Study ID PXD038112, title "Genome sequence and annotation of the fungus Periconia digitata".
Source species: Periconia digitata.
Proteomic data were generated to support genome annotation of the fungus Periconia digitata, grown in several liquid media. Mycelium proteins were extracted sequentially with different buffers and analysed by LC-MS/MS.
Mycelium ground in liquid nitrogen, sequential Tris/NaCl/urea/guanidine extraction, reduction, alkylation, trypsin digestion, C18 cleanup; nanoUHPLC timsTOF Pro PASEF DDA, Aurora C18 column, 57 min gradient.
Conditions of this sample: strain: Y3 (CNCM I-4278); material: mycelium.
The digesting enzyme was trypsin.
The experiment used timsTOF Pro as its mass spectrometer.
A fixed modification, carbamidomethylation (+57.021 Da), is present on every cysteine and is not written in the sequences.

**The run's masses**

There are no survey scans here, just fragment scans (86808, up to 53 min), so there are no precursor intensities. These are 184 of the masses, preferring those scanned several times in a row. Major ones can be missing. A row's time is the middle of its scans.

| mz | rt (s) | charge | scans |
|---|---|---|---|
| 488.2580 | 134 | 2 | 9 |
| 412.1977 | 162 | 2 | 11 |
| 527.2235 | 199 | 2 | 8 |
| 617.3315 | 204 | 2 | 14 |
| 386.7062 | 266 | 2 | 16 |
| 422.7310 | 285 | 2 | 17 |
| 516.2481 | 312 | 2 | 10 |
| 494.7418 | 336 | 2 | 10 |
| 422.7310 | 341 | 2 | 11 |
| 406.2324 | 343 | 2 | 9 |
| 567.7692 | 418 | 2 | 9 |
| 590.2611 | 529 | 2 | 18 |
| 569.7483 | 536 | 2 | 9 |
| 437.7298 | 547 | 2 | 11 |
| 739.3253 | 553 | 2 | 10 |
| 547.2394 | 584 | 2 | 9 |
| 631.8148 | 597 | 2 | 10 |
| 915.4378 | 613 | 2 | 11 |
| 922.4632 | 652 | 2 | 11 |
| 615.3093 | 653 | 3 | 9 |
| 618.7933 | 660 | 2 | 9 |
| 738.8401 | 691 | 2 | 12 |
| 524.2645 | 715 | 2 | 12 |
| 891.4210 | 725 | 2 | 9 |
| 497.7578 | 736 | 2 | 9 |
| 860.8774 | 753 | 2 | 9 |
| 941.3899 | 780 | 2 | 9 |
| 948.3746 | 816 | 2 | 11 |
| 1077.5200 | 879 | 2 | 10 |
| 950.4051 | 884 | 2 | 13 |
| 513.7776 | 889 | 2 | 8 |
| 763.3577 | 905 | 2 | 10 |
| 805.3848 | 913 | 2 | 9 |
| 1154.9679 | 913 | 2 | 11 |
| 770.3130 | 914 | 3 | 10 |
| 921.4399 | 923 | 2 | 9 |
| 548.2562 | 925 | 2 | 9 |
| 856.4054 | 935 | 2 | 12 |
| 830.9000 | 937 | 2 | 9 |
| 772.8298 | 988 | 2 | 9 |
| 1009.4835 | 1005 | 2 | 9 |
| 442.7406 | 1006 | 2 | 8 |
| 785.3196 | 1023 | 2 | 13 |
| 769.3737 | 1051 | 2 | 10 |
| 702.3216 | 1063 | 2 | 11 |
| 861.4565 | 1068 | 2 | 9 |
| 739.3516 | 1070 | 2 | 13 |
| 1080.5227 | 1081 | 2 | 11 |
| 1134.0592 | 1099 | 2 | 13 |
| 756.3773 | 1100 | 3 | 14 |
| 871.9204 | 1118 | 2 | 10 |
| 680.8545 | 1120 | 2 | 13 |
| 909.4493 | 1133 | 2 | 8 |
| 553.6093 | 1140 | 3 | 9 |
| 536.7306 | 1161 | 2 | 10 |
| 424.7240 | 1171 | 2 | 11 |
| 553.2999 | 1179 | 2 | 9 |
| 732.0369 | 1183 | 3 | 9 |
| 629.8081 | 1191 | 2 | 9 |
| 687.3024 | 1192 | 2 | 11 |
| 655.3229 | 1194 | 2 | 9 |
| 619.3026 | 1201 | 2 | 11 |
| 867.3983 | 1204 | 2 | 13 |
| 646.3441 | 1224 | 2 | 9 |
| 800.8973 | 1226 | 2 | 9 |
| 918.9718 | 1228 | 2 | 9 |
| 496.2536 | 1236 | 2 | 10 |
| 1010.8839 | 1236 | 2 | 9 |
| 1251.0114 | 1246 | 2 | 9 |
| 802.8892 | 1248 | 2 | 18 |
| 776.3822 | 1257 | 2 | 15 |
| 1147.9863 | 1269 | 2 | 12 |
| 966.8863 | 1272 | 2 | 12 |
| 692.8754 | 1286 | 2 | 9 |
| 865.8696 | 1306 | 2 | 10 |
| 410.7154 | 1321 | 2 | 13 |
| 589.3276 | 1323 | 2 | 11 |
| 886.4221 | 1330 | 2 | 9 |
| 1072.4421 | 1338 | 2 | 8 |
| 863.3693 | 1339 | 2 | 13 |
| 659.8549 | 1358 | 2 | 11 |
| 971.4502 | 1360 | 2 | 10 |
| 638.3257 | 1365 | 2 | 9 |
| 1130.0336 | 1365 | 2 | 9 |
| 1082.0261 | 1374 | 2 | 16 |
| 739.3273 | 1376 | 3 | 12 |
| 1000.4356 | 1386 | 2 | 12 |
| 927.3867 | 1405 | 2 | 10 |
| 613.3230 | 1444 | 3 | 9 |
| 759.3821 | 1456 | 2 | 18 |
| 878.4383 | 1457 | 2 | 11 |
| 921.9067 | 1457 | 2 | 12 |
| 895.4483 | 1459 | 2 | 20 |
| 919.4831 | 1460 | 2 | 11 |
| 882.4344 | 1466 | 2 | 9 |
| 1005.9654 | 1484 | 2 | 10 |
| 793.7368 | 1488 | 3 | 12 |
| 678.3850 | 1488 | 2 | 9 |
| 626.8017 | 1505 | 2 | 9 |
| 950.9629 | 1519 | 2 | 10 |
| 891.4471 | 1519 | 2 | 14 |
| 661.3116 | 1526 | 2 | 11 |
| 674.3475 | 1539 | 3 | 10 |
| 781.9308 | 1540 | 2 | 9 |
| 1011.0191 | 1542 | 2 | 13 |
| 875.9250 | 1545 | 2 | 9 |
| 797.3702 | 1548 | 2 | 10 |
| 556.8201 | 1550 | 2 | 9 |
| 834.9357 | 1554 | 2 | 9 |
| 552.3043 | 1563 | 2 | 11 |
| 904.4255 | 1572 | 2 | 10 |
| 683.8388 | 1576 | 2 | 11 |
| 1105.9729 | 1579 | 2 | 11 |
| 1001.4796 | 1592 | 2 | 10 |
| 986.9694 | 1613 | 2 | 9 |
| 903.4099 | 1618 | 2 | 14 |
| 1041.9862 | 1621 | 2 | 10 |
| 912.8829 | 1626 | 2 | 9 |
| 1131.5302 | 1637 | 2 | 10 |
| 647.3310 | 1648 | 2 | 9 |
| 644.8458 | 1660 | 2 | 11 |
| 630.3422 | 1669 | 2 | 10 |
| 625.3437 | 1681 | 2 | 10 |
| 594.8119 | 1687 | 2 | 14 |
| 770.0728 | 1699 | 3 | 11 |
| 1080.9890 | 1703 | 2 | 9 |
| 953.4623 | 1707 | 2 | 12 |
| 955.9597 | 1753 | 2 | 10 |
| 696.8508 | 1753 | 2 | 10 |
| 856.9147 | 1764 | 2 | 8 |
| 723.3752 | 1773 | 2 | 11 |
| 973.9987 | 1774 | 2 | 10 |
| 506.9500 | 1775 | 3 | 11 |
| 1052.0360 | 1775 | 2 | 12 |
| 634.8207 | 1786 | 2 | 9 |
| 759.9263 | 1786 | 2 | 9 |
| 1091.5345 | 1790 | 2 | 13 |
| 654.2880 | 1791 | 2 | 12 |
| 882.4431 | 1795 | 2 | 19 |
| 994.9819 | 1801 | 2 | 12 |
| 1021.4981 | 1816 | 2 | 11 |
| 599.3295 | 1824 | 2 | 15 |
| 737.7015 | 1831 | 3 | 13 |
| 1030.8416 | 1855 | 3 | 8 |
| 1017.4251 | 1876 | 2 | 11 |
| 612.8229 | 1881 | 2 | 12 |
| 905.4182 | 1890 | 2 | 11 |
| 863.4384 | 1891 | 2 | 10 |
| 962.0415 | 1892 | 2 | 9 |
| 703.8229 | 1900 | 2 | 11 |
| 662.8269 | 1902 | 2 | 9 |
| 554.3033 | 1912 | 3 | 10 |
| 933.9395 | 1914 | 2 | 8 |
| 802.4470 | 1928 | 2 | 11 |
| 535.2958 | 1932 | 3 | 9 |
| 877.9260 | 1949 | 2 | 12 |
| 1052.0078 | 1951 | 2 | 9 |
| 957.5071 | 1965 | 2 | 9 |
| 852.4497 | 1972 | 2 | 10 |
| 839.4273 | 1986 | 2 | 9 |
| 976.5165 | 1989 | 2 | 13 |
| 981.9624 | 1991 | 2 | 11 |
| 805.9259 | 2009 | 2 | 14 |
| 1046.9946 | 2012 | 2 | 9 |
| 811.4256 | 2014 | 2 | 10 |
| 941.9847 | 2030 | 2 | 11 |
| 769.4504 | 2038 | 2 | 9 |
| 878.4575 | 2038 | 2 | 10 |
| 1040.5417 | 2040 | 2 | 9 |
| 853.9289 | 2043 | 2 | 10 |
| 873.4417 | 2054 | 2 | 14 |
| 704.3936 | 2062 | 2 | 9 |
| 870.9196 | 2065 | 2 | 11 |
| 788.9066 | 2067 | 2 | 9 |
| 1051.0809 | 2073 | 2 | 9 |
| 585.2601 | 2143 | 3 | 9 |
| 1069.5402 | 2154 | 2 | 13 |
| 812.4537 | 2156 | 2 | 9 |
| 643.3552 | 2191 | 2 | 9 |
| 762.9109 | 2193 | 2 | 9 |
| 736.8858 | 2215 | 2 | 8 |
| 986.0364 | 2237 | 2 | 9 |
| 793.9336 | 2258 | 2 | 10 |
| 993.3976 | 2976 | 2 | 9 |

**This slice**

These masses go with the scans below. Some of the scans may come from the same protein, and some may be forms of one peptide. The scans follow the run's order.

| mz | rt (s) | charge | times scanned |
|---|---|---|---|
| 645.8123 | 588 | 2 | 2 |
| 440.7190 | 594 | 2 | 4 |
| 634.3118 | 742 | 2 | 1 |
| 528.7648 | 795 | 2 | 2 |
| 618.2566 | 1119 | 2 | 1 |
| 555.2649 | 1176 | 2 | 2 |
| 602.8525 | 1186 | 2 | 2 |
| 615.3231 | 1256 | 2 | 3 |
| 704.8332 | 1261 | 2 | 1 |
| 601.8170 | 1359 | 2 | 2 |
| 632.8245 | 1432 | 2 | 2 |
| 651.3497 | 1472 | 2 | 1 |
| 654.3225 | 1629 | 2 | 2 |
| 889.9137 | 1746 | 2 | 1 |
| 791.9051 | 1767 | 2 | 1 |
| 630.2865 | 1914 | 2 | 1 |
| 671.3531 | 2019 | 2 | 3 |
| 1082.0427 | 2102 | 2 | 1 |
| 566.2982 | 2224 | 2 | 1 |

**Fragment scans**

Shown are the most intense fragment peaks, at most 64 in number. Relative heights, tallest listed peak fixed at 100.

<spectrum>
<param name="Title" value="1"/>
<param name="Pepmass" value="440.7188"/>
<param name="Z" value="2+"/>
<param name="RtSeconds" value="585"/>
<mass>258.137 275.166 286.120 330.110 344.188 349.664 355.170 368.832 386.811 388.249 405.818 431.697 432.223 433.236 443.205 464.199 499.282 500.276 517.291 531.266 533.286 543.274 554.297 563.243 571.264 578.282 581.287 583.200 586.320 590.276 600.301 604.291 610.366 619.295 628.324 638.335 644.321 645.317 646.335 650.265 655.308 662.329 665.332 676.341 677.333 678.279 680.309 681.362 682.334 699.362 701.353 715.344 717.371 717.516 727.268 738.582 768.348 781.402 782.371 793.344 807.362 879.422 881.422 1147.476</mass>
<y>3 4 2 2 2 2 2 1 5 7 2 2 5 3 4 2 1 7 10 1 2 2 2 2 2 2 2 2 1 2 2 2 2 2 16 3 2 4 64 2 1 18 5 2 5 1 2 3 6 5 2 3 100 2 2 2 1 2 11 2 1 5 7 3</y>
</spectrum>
Rank 1: YAEELQK - 60%; else YAEEIQK - 35%
These differ only by I and L, which have the same mass.
Protein: Coatomer subunit gamma (PDIGIT_LOCUS10839, A0A9W4ULW2)
Assignments under the best match:
- y2-17, 258.137
- y2, 275.166
- y3, 388.249
- AEEL internal, 443.205
- y4-18, 499.282
- y4-17, 500.276
- y4, 517.291
- y5-18, 628.324
- y5, 646.335
- y6-18, 699.362
- y6, 717.371

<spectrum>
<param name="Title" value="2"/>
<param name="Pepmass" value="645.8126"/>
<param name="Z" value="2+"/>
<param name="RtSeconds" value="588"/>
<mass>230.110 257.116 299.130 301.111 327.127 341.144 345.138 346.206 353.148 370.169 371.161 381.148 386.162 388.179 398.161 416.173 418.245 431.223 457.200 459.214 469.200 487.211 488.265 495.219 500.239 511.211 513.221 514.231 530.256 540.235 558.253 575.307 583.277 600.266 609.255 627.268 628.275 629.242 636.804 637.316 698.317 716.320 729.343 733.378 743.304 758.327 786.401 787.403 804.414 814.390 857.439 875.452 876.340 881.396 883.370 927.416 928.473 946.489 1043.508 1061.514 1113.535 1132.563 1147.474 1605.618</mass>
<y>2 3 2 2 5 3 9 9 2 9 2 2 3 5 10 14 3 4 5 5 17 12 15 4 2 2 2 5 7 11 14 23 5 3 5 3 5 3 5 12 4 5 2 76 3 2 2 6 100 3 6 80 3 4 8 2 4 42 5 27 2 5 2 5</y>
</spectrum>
Rank 1: TGADAAASASAAAQK - 99%
Protein: Coatomer subunit gamma (PDIGIT_LOCUS10839, A0A9W4ULW2)
Assignments:
- b3, 230.110
- b4-18, 327.127
- b4, 345.138
- y3, 346.206
- a5, 388.179
- b5-18, 398.161
- b5, 416.173
- a6, 459.214
- b6-18, 469.200
- b6, 487.211
- a7, 530.256
- b7-18, 540.235
- b7, 558.253
- y6, 575.307
- b8-18, 627.268
- prec-18^2, 636.804
- b9, 716.320
- y8, 733.378
- y9-18, 786.401
- y9, 804.414
- y10-18, 857.439
- y10, 875.452
- b12-18, 927.416
- y11-18, 928.473
- y11, 946.489
- y12-18, 1043.508
- y12, 1061.514

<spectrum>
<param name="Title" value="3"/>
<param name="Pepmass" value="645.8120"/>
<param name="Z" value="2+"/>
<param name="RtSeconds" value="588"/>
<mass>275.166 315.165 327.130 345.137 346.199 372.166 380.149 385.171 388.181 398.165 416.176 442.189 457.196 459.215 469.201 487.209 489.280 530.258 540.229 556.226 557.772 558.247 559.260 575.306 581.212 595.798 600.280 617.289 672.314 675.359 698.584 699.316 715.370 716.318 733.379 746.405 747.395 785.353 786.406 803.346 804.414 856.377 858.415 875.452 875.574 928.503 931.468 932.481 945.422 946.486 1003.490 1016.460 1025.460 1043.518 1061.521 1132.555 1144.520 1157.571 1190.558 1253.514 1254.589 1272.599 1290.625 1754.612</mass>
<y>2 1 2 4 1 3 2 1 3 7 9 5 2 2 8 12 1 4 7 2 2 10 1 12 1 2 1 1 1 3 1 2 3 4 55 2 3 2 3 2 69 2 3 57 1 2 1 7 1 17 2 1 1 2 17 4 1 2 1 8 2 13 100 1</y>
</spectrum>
Same precursor as scan 2 and at about the same time. The peaks in common include scan 2's b7, b9, y6, y8, y9, y10, y11 and y12.
Rank 1: TGADAAASASAAAQK - 99%
Protein: Coatomer subunit gamma (PDIGIT_LOCUS10839, A0A9W4ULW2)
Assignments:
- y2, 275.166
- y7-17^2, 315.165
- b4-18, 327.130
- b4, 345.137
- a5, 388.181
- b5-18, 398.165
- b5, 416.176
- a6, 459.215
- b6-18, 469.201
- b6, 487.209
- b7-18, 540.229
- y13-18^2, 557.772
- b7, 558.247
- y6, 575.306
- y8-18, 715.370
- b9, 716.318
- y8, 733.379
- y9-18, 786.406
- b10, 803.346
- y9, 804.414
- b11-18, 856.377
- y10-17, 858.415
- y10, 875.452
- b12, 945.422
- y11, 946.486
- b13, 1016.460
- y12-18, 1043.518
- y12, 1061.521
- y13, 1132.555
- b14, 1144.520
- prec, 1290.625

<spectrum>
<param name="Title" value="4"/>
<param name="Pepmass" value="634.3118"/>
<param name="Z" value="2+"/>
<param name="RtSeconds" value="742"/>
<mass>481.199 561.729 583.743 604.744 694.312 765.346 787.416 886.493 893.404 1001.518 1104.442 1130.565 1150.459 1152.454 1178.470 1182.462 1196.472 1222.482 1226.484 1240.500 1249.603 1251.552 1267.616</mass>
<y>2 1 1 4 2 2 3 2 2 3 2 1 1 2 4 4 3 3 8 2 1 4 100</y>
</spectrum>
Rank 1: HEDVGGVAQIDK - 90%
Protein: Coatomer subunit gamma (PDIGIT_LOCUS10839, A0A9W4ULW2)
Assignments:
- b4, 481.199
- b7, 694.312
- b8, 765.346
- y8, 787.416
- y9, 886.493
- b9, 893.404
- y10, 1001.518
- y11, 1130.565
- prec, 1267.616

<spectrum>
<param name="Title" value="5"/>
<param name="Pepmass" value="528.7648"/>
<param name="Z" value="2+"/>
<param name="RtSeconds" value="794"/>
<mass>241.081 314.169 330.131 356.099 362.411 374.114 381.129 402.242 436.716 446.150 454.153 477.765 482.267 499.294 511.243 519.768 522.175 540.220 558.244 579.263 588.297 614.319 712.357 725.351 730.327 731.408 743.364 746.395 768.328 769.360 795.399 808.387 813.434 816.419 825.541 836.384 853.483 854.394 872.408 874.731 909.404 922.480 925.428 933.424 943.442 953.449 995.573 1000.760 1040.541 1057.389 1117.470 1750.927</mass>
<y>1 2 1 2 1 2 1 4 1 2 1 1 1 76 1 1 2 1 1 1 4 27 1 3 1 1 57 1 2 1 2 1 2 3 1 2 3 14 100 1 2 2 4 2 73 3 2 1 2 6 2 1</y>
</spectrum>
Rank 1: LAEEDPNLR - 99%
Protein: Coatomer subunit gamma (PDIGIT_LOCUS10839, A0A9W4ULW2)
Assignments:
- b3, 314.169
- EED internal, 374.114
- y3, 402.242
- y4-17, 482.267
- y4, 499.294
- prec-18^2, 519.768
- b5-18, 540.220
- b5, 558.244
- y5, 614.319
- y6-18, 725.351
- y6, 743.364
- y7-18, 854.394
- y7, 872.408
- y8-18, 925.428
- y8, 943.442

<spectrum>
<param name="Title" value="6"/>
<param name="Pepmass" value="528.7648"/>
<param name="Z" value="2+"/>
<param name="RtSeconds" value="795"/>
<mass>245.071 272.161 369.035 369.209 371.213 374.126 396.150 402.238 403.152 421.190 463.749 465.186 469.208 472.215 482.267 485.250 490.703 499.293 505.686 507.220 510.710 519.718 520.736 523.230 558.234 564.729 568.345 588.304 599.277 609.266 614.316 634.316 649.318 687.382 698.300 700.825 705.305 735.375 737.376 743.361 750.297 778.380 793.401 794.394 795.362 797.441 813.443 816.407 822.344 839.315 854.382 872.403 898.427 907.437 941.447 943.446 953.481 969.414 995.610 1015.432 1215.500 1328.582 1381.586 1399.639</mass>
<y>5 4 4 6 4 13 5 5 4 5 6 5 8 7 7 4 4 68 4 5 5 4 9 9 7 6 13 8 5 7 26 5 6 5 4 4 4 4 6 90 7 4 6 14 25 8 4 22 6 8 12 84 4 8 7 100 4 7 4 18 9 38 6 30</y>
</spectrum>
Same precursor as scan 5 and at about the same time. Shared peaks include that scan's b5, y3, y4, y5, y6, y7 and y8.
Rank 1: LAEEDPNLR - 99%
Protein: Coatomer subunit gamma (PDIGIT_LOCUS10839, A0A9W4ULW2)
Assignments:
- y3, 402.238
- y8^2, 472.215
- y4-17, 482.267
- y4, 499.293
- b5, 558.234
- y5, 614.316
- y6, 743.361
- y7-18, 854.382
- y7, 872.403
- y8, 943.446

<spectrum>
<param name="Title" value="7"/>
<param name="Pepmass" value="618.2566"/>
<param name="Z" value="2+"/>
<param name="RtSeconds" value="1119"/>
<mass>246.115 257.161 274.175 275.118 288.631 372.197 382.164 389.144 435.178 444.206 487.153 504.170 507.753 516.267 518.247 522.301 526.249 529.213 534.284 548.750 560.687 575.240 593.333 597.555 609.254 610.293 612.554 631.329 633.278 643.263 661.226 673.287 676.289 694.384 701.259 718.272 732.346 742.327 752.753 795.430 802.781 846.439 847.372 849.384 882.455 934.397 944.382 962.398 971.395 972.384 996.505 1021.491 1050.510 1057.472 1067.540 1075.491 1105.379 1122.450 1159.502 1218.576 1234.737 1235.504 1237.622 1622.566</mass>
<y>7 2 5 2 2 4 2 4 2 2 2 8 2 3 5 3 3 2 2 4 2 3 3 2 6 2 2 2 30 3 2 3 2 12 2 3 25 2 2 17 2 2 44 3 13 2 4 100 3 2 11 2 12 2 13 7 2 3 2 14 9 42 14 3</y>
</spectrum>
Rank 1: CLDDVDDEVR - 99%
Protein: Coatomer subunit gamma (PDIGIT_LOCUS10839, A0A9W4ULW2)
Assignments:
- y2-17, 257.161
- b3, 389.144
- b4, 504.170
- y4, 518.247
- prec-18^2, 609.254
- y5, 633.278
- b6, 718.272
- y6, 732.346
- y7, 847.372
- y8-18, 944.382
- y8, 962.398
- y9-18, 1057.472
- y9, 1075.491
- prec, 1235.504

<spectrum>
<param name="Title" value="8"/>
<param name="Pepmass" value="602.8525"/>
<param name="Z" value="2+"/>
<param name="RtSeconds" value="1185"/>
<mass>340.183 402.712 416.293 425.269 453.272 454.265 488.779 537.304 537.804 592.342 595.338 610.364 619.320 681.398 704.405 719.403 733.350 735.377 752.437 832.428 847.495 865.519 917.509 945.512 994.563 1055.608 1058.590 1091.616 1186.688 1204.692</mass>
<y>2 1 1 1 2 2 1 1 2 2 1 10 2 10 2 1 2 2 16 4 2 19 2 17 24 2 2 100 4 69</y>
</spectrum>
Rank 1: IPELAAHGGVLK - 99%
Protein: Coatomer subunit gamma (PDIGIT_LOCUS10839, A0A9W4ULW2)
Assignments:
- b3, 340.183
- b4, 453.272
- y10-18^2, 488.779
- y11-18^2, 537.304
- y11-17^2, 537.804
- b6, 595.338
- y6, 610.364
- PELAAH internal, 619.320
- y7, 681.398
- y8, 752.437
- y9, 865.519
- a10, 917.509
- b10, 945.512
- y10, 994.563
- b11, 1058.590
- y11, 1091.616
- prec, 1204.692

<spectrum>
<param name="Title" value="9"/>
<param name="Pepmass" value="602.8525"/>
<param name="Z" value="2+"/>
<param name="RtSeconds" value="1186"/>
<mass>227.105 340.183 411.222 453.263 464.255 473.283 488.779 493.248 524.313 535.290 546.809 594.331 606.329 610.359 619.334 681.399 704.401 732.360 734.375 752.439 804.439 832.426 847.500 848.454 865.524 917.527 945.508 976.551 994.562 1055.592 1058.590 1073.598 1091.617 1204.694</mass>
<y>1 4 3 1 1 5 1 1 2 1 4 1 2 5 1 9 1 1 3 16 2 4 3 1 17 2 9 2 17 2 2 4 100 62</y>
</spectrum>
Same precursor as scan 8 and at about the same time. The peaks in common include scan 8's b10, b11, y6, y7, y8, y9, y10 and y11.
Rank 1: IPELAAHGGVLK - 99%
Protein: Coatomer subunit gamma (PDIGIT_LOCUS10839, A0A9W4ULW2)
Assignments:
- b3, 340.183
- PELA internal, 411.222
- b4, 453.263
- b10-18^2, 464.255
- y10-18^2, 488.779
- b5, 524.313
- prec-17^2, 594.331
- y6, 610.359
- y7, 681.399
- y8, 752.439
- y9, 865.524
- b10, 945.508
- y10-18, 976.551
- y10, 994.562
- b11, 1058.590
- y11-18, 1073.598
- y11, 1091.617
- prec, 1204.694

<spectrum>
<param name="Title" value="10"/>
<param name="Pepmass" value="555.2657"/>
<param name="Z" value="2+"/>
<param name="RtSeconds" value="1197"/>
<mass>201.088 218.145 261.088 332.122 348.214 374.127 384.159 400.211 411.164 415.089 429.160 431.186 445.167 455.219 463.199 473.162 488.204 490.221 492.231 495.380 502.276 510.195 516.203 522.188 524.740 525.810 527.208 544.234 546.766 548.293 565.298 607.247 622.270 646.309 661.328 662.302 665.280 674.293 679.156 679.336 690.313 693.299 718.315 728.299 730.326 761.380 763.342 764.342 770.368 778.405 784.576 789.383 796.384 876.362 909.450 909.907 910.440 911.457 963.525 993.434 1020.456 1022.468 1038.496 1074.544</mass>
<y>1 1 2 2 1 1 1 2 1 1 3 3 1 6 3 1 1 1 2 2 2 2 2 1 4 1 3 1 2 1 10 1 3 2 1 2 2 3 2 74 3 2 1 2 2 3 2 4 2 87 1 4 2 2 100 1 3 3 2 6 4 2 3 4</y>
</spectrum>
Rank 1: AEMVNFEAAK - 99%
Protein: Coatomer subunit gamma (PDIGIT_LOCUS10839, A0A9W4ULW2)
Assignments:
- b2, 201.088
- EM internal, 261.088
- b3, 332.122
- MVNF internal, 492.231
- prec-17^2, 546.766
- y5, 565.298
- y6-18, 661.328
- y6-17, 662.302
- b6-18, 674.293
- y6, 679.336
- y7-17, 761.380
- y7, 778.405
- y8, 909.450
- y9, 1038.496

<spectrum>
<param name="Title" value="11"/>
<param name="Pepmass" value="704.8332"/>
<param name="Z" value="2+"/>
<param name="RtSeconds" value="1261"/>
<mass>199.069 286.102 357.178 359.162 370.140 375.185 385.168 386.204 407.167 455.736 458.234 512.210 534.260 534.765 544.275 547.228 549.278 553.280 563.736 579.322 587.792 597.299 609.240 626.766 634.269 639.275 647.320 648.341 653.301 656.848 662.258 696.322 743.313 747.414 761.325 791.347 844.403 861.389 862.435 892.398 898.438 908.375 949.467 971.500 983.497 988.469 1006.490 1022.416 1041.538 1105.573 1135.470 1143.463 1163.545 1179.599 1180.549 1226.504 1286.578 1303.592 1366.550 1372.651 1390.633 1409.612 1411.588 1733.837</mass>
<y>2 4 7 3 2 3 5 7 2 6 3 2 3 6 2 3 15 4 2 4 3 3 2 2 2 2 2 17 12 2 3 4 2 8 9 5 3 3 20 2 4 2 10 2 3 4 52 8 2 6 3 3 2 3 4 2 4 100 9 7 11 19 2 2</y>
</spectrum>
Rank 1: DTSVGSDVVYRPN - 99%
Protein: Coatomer subunit gamma (PDIGIT_LOCUS10839, A0A9W4ULW2)
Assignments:
- b2-18, 199.069
- b3-18, 286.102
- b4-18, 385.168
- y10-18^2, 544.275
- b6, 547.228
- y4, 549.278
- y10^2, 553.280
- y11-18^2, 587.792
- y12^2, 647.320
- y5, 648.341
- b7, 662.258
- prec-17^2, 696.322
- b8-18, 743.313
- y6, 747.414
- b8, 761.325
- y7, 862.435
- y8, 949.467
- y9-18, 988.469
- y9, 1006.490

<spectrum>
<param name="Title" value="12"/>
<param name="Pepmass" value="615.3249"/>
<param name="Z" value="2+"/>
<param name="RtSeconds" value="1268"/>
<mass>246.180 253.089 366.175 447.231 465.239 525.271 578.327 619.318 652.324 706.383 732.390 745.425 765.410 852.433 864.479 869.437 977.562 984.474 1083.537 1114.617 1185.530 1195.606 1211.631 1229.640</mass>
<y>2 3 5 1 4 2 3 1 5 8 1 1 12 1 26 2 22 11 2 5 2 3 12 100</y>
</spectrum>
Rank 1: DHIVLQYDVK - 99%
Protein: Coatomer subunit gamma (PDIGIT_LOCUS10839, A0A9W4ULW2)
Assignments:
- y2, 246.180
- b2, 253.089
- b3, 366.175
- b4-18, 447.231
- b4, 465.239
- b5, 578.327
- y5, 652.324
- b6, 706.383
- y6, 765.410
- y7, 864.479
- b7, 869.437
- y8, 977.562
- b8, 984.474
- b9, 1083.537
- y9, 1114.617
- prec, 1229.640

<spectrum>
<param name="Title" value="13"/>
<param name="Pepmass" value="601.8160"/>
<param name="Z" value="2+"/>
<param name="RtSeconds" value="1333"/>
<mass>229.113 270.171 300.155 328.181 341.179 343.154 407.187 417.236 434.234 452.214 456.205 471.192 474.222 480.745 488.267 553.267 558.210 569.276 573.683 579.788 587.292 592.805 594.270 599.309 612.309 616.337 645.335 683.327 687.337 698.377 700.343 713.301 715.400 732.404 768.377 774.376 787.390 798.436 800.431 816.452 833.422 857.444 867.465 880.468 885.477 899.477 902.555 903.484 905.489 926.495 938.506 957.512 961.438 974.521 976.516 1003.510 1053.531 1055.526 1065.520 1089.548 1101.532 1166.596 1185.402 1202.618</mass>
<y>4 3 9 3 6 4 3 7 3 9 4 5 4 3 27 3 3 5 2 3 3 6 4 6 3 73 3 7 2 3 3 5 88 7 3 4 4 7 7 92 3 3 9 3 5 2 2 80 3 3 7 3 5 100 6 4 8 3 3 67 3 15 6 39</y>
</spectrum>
Rank 1: IDASTVQAIER - 99%
Protein: Coatomer subunit gamma (PDIGIT_LOCUS10839, A0A9W4ULW2)
Assignments:
- b3, 300.155
- y5-17, 599.309
- y5, 616.337
- y6-17, 698.377
- y6, 715.400
- b8-18, 768.377
- y7-18, 798.436
- y7, 816.452
- y8-18, 885.477
- b9, 899.477
- y8, 903.484
- y9, 974.521
- y10, 1089.548

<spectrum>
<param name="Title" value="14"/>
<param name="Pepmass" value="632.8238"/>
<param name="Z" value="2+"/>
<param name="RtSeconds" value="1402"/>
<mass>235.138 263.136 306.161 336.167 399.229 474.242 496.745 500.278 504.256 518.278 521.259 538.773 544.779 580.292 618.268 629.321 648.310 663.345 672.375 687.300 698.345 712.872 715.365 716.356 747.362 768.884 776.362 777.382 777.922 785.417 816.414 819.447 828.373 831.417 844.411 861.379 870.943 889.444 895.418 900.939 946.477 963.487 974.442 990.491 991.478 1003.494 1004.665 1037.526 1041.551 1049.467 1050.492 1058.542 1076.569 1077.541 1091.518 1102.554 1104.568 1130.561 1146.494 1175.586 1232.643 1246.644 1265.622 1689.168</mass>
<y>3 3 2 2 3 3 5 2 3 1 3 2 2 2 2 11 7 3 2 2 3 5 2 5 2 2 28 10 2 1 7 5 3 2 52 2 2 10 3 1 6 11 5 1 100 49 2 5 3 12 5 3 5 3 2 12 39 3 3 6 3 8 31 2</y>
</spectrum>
Rank 1: RLETESQFIAA - 99%
Protein: Coatomer subunit gamma (PDIGIT_LOCUS10839, A0A9W4ULW2)
Assignments:
- b5-18^2, 306.161
- b3, 399.229
- b4, 500.278
- b5, 629.321
- b6-18, 698.345
- b6, 716.356
- y7-18, 747.362
- a7, 816.414
- b7, 844.411
- a8, 963.487
- b8-17, 974.442
- b8, 991.478
- a9, 1076.569
- y10-17, 1091.518
- b9, 1104.568
- b10, 1175.586

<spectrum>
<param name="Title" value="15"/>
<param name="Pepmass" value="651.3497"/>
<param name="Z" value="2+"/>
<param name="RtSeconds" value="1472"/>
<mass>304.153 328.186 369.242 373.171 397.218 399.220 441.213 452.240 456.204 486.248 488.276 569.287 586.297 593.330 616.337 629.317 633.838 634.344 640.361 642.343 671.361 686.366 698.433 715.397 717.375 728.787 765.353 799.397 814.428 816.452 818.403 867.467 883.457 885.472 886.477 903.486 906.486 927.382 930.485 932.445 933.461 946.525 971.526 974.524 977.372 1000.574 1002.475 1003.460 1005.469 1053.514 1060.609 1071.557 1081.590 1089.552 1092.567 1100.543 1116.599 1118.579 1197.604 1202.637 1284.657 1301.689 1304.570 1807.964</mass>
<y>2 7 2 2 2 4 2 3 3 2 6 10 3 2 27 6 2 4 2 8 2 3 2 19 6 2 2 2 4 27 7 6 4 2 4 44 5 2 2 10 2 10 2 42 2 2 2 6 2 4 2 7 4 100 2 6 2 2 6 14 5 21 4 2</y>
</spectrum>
Relative to scan 13, the neutral mass is about 99.07 Da heavier. Recurring here: that scan's y5, y6, y7, y8, y9 and y10. Moved by the same mass: scan 13's b3 to 399.220 (b4 here).
Rank 1: VIDASTVQAIER - 99%
Protein: Coatomer subunit gamma (PDIGIT_LOCUS10839, A0A9W4ULW2)
Assignments:
- b3, 328.186
- b4, 399.220
- y8^2, 452.240
- b5, 486.248
- y4, 488.276
- b6-18, 569.287
- y5, 616.337
- prec-18^2, 642.343
- b7, 686.366
- y6, 715.397
- b8, 814.428
- y7, 816.452
- b9-18, 867.467
- b9, 885.472
- y8-17, 886.477
- y8, 903.486
- y9, 974.524
- y10-18, 1071.557
- y10, 1089.552
- y11, 1202.637
- prec, 1301.689

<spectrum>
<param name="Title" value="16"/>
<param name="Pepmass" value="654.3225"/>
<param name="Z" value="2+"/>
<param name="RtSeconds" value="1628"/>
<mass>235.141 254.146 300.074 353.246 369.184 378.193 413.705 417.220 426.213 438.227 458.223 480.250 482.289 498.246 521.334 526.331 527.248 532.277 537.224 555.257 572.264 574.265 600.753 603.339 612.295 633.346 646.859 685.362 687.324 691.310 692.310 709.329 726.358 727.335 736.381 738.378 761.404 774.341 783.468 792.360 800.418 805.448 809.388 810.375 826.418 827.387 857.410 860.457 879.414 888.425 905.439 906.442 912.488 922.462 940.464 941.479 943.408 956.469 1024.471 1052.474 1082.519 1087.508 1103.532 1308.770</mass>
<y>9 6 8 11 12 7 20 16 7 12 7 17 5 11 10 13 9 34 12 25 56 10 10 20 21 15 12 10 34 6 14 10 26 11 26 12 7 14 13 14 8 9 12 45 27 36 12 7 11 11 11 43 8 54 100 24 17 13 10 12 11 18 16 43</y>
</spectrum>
Rank 1: LNTNEPGTIYVS - 75%
Protein: Coatomer subunit gamma (PDIGIT_LOCUS10839, A0A9W4ULW2), if the peptide is right
Assignments:
- PGTIY internal, 532.277
- b5, 572.264
- y7, 736.381
- b8-18, 809.388
- b8, 827.387
- b9-18, 922.462
- b9, 940.464
- b10, 1103.532

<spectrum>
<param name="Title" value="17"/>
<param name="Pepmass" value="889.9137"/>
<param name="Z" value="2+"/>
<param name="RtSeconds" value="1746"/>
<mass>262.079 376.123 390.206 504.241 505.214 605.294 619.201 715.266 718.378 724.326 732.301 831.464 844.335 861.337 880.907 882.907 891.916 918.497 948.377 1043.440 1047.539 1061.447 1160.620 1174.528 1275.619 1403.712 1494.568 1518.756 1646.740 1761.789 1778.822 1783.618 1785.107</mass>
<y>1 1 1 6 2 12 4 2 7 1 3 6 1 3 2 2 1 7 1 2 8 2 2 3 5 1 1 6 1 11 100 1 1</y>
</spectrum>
Rank 1: TCNQDIESLITNTNR - 99%
Protein: Coatomer subunit gamma (PDIGIT_LOCUS10839, A0A9W4ULW2)
Assignments:
- b2, 262.079
- b3, 376.123
- y3, 390.206
- y4, 504.241
- y5, 605.294
- b5, 619.201
- b6-17, 715.266
- y6, 718.378
- b6, 732.301
- y7, 831.464
- b7, 861.337
- prec-18^2, 880.907
- y8, 918.497
- b8, 948.377
- b9-18, 1043.440
- y9, 1047.539
- b9, 1061.447
- y10, 1160.620
- b10, 1174.528
- y12, 1403.712
- prec, 1778.822

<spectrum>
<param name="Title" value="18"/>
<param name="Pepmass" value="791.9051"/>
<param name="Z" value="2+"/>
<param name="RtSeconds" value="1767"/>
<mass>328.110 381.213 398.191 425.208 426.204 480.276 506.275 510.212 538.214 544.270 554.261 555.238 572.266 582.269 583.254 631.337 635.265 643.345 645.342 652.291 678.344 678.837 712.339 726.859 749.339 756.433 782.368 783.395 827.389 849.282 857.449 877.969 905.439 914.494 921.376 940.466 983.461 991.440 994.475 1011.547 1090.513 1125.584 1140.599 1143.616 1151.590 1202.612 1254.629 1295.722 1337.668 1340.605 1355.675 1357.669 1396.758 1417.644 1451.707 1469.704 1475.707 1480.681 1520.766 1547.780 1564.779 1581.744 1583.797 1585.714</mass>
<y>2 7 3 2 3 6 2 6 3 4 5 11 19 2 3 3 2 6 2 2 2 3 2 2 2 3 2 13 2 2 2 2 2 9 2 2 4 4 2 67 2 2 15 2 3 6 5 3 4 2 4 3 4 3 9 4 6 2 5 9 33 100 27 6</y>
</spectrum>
Rank 1: LNTNEPGTIYVSFK - 99%
Protein: Coatomer subunit gamma (PDIGIT_LOCUS10839, A0A9W4ULW2)
Assignments:
- y3, 381.213
- b4-18, 425.208
- b4-17, 426.204
- y4, 480.276
- y9^2, 506.275
- a5, 544.270
- b5-18, 554.261
- b5-17, 555.238
- b5, 572.266
- y5, 643.345
- b6-17, 652.291
- y12^2, 678.344
- y13-17^2, 726.859
- y6, 756.433
- prec-17^2, 783.395
- b8, 827.389
- y8, 914.494
- b9, 940.466
- y9, 1011.547
- y10, 1140.599
- b11, 1202.612
- y11, 1254.629
- y12-18, 1337.668
- y12, 1355.675
- y13-18, 1451.707
- y13, 1469.704

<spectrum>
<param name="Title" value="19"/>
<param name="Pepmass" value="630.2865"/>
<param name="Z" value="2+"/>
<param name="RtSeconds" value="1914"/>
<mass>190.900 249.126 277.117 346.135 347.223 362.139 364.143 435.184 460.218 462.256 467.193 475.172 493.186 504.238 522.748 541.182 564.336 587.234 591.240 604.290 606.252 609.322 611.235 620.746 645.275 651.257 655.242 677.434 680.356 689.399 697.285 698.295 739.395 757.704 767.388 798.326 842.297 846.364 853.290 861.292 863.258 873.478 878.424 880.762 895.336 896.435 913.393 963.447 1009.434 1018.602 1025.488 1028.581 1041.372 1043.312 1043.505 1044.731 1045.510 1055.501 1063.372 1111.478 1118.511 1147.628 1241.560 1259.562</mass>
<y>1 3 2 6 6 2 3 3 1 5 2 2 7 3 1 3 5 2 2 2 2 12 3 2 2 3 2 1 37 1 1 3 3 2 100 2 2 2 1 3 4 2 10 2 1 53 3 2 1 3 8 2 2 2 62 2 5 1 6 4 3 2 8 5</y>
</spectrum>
Rank 1: DTFESAFDISK - 99%
Protein: Coatomer subunit gamma (PDIGIT_LOCUS10839, A0A9W4ULW2)
Assignments:
- FE internal, 277.117
- b3-18, 346.135
- y3, 347.223
- b3, 364.143
- FESA internal, 435.184
- y4, 462.256
- b4-18, 475.172
- b4, 493.186
- y5, 609.322
- b6, 651.257
- y6, 680.356
- y7, 767.388
- b7, 798.326
- y8-18, 878.424
- b8-18, 895.336
- y8, 896.435
- y9-18, 1025.488
- y9, 1043.505

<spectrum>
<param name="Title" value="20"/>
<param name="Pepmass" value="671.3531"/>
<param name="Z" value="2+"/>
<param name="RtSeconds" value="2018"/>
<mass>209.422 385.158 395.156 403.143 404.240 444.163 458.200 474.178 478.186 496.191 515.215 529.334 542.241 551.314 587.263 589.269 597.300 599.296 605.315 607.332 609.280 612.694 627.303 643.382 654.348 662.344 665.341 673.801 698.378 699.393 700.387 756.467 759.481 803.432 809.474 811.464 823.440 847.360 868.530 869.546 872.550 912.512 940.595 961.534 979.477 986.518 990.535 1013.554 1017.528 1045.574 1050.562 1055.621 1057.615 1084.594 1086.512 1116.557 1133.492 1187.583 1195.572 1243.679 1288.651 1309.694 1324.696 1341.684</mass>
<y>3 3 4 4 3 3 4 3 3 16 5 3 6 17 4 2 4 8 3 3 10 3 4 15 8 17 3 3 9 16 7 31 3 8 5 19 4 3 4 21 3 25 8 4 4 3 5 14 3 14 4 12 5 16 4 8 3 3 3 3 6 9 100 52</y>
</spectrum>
Rank 1: QEATTLFFGISK - 99%
Protein: Coatomer subunit gamma (PDIGIT_LOCUS10839, A0A9W4ULW2)
Assignments:
- y5, 551.314
- prec-18^2, 662.344
- y6, 698.378
- y7, 811.464
- y8, 912.512
- y9, 1013.554
- y10, 1084.594
- prec, 1341.684

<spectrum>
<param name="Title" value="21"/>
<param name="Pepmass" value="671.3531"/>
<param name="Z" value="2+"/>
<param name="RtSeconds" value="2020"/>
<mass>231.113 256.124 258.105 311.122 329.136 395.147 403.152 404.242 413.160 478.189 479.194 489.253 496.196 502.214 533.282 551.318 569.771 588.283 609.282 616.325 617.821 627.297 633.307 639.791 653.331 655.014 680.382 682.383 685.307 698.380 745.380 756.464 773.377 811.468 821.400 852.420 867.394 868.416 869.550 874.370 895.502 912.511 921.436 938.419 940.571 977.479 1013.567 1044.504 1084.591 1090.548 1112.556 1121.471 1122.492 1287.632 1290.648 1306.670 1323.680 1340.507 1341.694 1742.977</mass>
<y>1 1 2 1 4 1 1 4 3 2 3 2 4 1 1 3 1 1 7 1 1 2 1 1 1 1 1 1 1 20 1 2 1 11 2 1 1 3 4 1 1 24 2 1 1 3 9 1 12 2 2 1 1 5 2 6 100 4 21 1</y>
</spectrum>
The same precursor as scan 20 and at about the same time. The peaks in common include scan 20's y5, y6, y7, y8, y9 and y10.
Rank 1: QEATTLFFGISK - 99%
Protein: Coatomer subunit gamma (PDIGIT_LOCUS10839, A0A9W4ULW2)
Assignments:
- b2, 258.105
- y4, 404.242
- b4-17, 413.160
- y5, 551.318
- b6-17, 627.297
- y6-18, 680.382
- y6, 698.380
- b7-18, 773.377
- y7, 811.468
- y8-17, 895.502
- y8, 912.511
- b8-17, 921.436
- b9-18, 977.479
- y9, 1013.567
- y10, 1084.591
- b10-18, 1090.548
- prec, 1341.694

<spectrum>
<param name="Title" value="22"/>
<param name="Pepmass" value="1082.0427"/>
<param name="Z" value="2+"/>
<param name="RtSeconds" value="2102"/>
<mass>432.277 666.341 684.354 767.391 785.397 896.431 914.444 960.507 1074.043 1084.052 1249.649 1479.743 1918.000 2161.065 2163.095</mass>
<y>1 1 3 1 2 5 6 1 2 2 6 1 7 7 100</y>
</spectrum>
Rank 1: SSAPVELTEPETEYVVTAIK - 90%
Protein: Coatomer subunit gamma (PDIGIT_LOCUS10839, A0A9W4ULW2)
Assignments:
- y4, 432.277
- b7-18, 666.341
- b7, 684.354
- b8-18, 767.391
- b8, 785.397
- b9-18, 896.431
- b9, 914.444
- y11, 1249.649
- y13, 1479.743
- y17, 1918.000
- prec, 2163.095

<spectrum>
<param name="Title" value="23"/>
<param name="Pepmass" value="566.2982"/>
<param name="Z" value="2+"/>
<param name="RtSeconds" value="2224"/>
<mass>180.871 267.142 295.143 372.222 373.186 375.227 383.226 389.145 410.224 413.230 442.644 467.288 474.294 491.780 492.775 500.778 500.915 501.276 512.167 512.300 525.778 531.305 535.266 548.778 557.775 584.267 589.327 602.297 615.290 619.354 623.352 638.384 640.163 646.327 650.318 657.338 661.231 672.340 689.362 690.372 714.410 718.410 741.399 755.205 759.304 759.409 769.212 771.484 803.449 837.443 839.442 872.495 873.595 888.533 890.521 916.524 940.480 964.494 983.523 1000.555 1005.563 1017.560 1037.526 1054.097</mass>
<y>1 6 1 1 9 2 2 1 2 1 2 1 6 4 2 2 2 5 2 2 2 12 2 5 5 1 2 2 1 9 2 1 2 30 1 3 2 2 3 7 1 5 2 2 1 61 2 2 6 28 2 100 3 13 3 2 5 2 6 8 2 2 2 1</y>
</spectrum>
Rank 1: MQLLDGWLR - 99%
Protein: Coatomer subunit gamma (PDIGIT_LOCUS10839, A0A9W4ULW2)
Assignments:
- b3, 373.186
- y8-18^2, 491.780
- y8^2, 500.778
- y4, 531.305
- prec-17^2, 557.775
- b5-17, 584.267
- y5, 646.327
- y6-18, 741.399
- y6, 759.409
- y7, 872.495
- y8-17, 983.523
- y8, 1000.555

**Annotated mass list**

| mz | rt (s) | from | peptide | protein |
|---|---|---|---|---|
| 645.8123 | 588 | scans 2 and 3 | TGADAAASASAAAQK | Coatomer subunit gamma (A0A9W4ULW2) |
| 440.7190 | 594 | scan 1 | YAEELQK (I or L uncertain) | Coatomer subunit gamma (A0A9W4ULW2) |
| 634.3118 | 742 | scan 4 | HEDVGGVAQIDK | Coatomer subunit gamma (A0A9W4ULW2) |
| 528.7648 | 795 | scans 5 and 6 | LAEEDPNLR | Coatomer subunit gamma (A0A9W4ULW2) |
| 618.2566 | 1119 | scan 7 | CLDDVDDEVR | Coatomer subunit gamma (A0A9W4ULW2) |
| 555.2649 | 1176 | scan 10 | AEMVNFEAAK | Coatomer subunit gamma (A0A9W4ULW2) |
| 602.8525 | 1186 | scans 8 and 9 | IPELAAHGGVLK | Coatomer subunit gamma (A0A9W4ULW2) |
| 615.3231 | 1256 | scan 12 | DHIVLQYDVK | Coatomer subunit gamma (A0A9W4ULW2) |
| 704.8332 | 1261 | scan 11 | DTSVGSDVVYRPN | Coatomer subunit gamma (A0A9W4ULW2) |
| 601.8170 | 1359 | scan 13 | IDASTVQAIER | Coatomer subunit gamma (A0A9W4ULW2) |
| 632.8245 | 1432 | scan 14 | RLETESQFIAA | Coatomer subunit gamma (A0A9W4ULW2) |
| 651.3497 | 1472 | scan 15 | VIDASTVQAIER | Coatomer subunit gamma (A0A9W4ULW2) |
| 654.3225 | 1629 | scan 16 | LNTNEPGTIYVS (uncertain) | Coatomer subunit gamma (A0A9W4ULW2), if the peptide is right |
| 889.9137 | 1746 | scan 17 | TCNQDIESLITNTNR | Coatomer subunit gamma (A0A9W4ULW2) |
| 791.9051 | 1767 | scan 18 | LNTNEPGTIYVSFK | Coatomer subunit gamma (A0A9W4ULW2) |
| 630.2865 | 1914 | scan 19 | DTFESAFDISK | Coatomer subunit gamma (A0A9W4ULW2) |
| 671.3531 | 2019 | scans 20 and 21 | QEATTLFFGISK | Coatomer subunit gamma (A0A9W4ULW2) |
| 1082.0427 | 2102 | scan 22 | SSAPVELTEPETEYVVTAIK | Coatomer subunit gamma (A0A9W4ULW2) |
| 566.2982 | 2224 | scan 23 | MQLLDGWLR | Coatomer subunit gamma (A0A9W4ULW2) |

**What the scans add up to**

- Scans 1, 2, 3, 4, 5, 6, 7, 8, 9, 10, 11, 12, 13, 14, 15, 17, 18, 19, 20, 21, 22 and 23: 18 peptides of Coatomer subunit gamma (PDIGIT_LOCUS10839, A0A9W4ULW2). These scans cover residues 5-16, 56-67, 104-116, 124-135, 255-263, 267-275, 278-287, 339-353, 533-542, 588-598, 635-688, 693-702 and 738-762 of its 915 residues. Scan 16 may belong here too.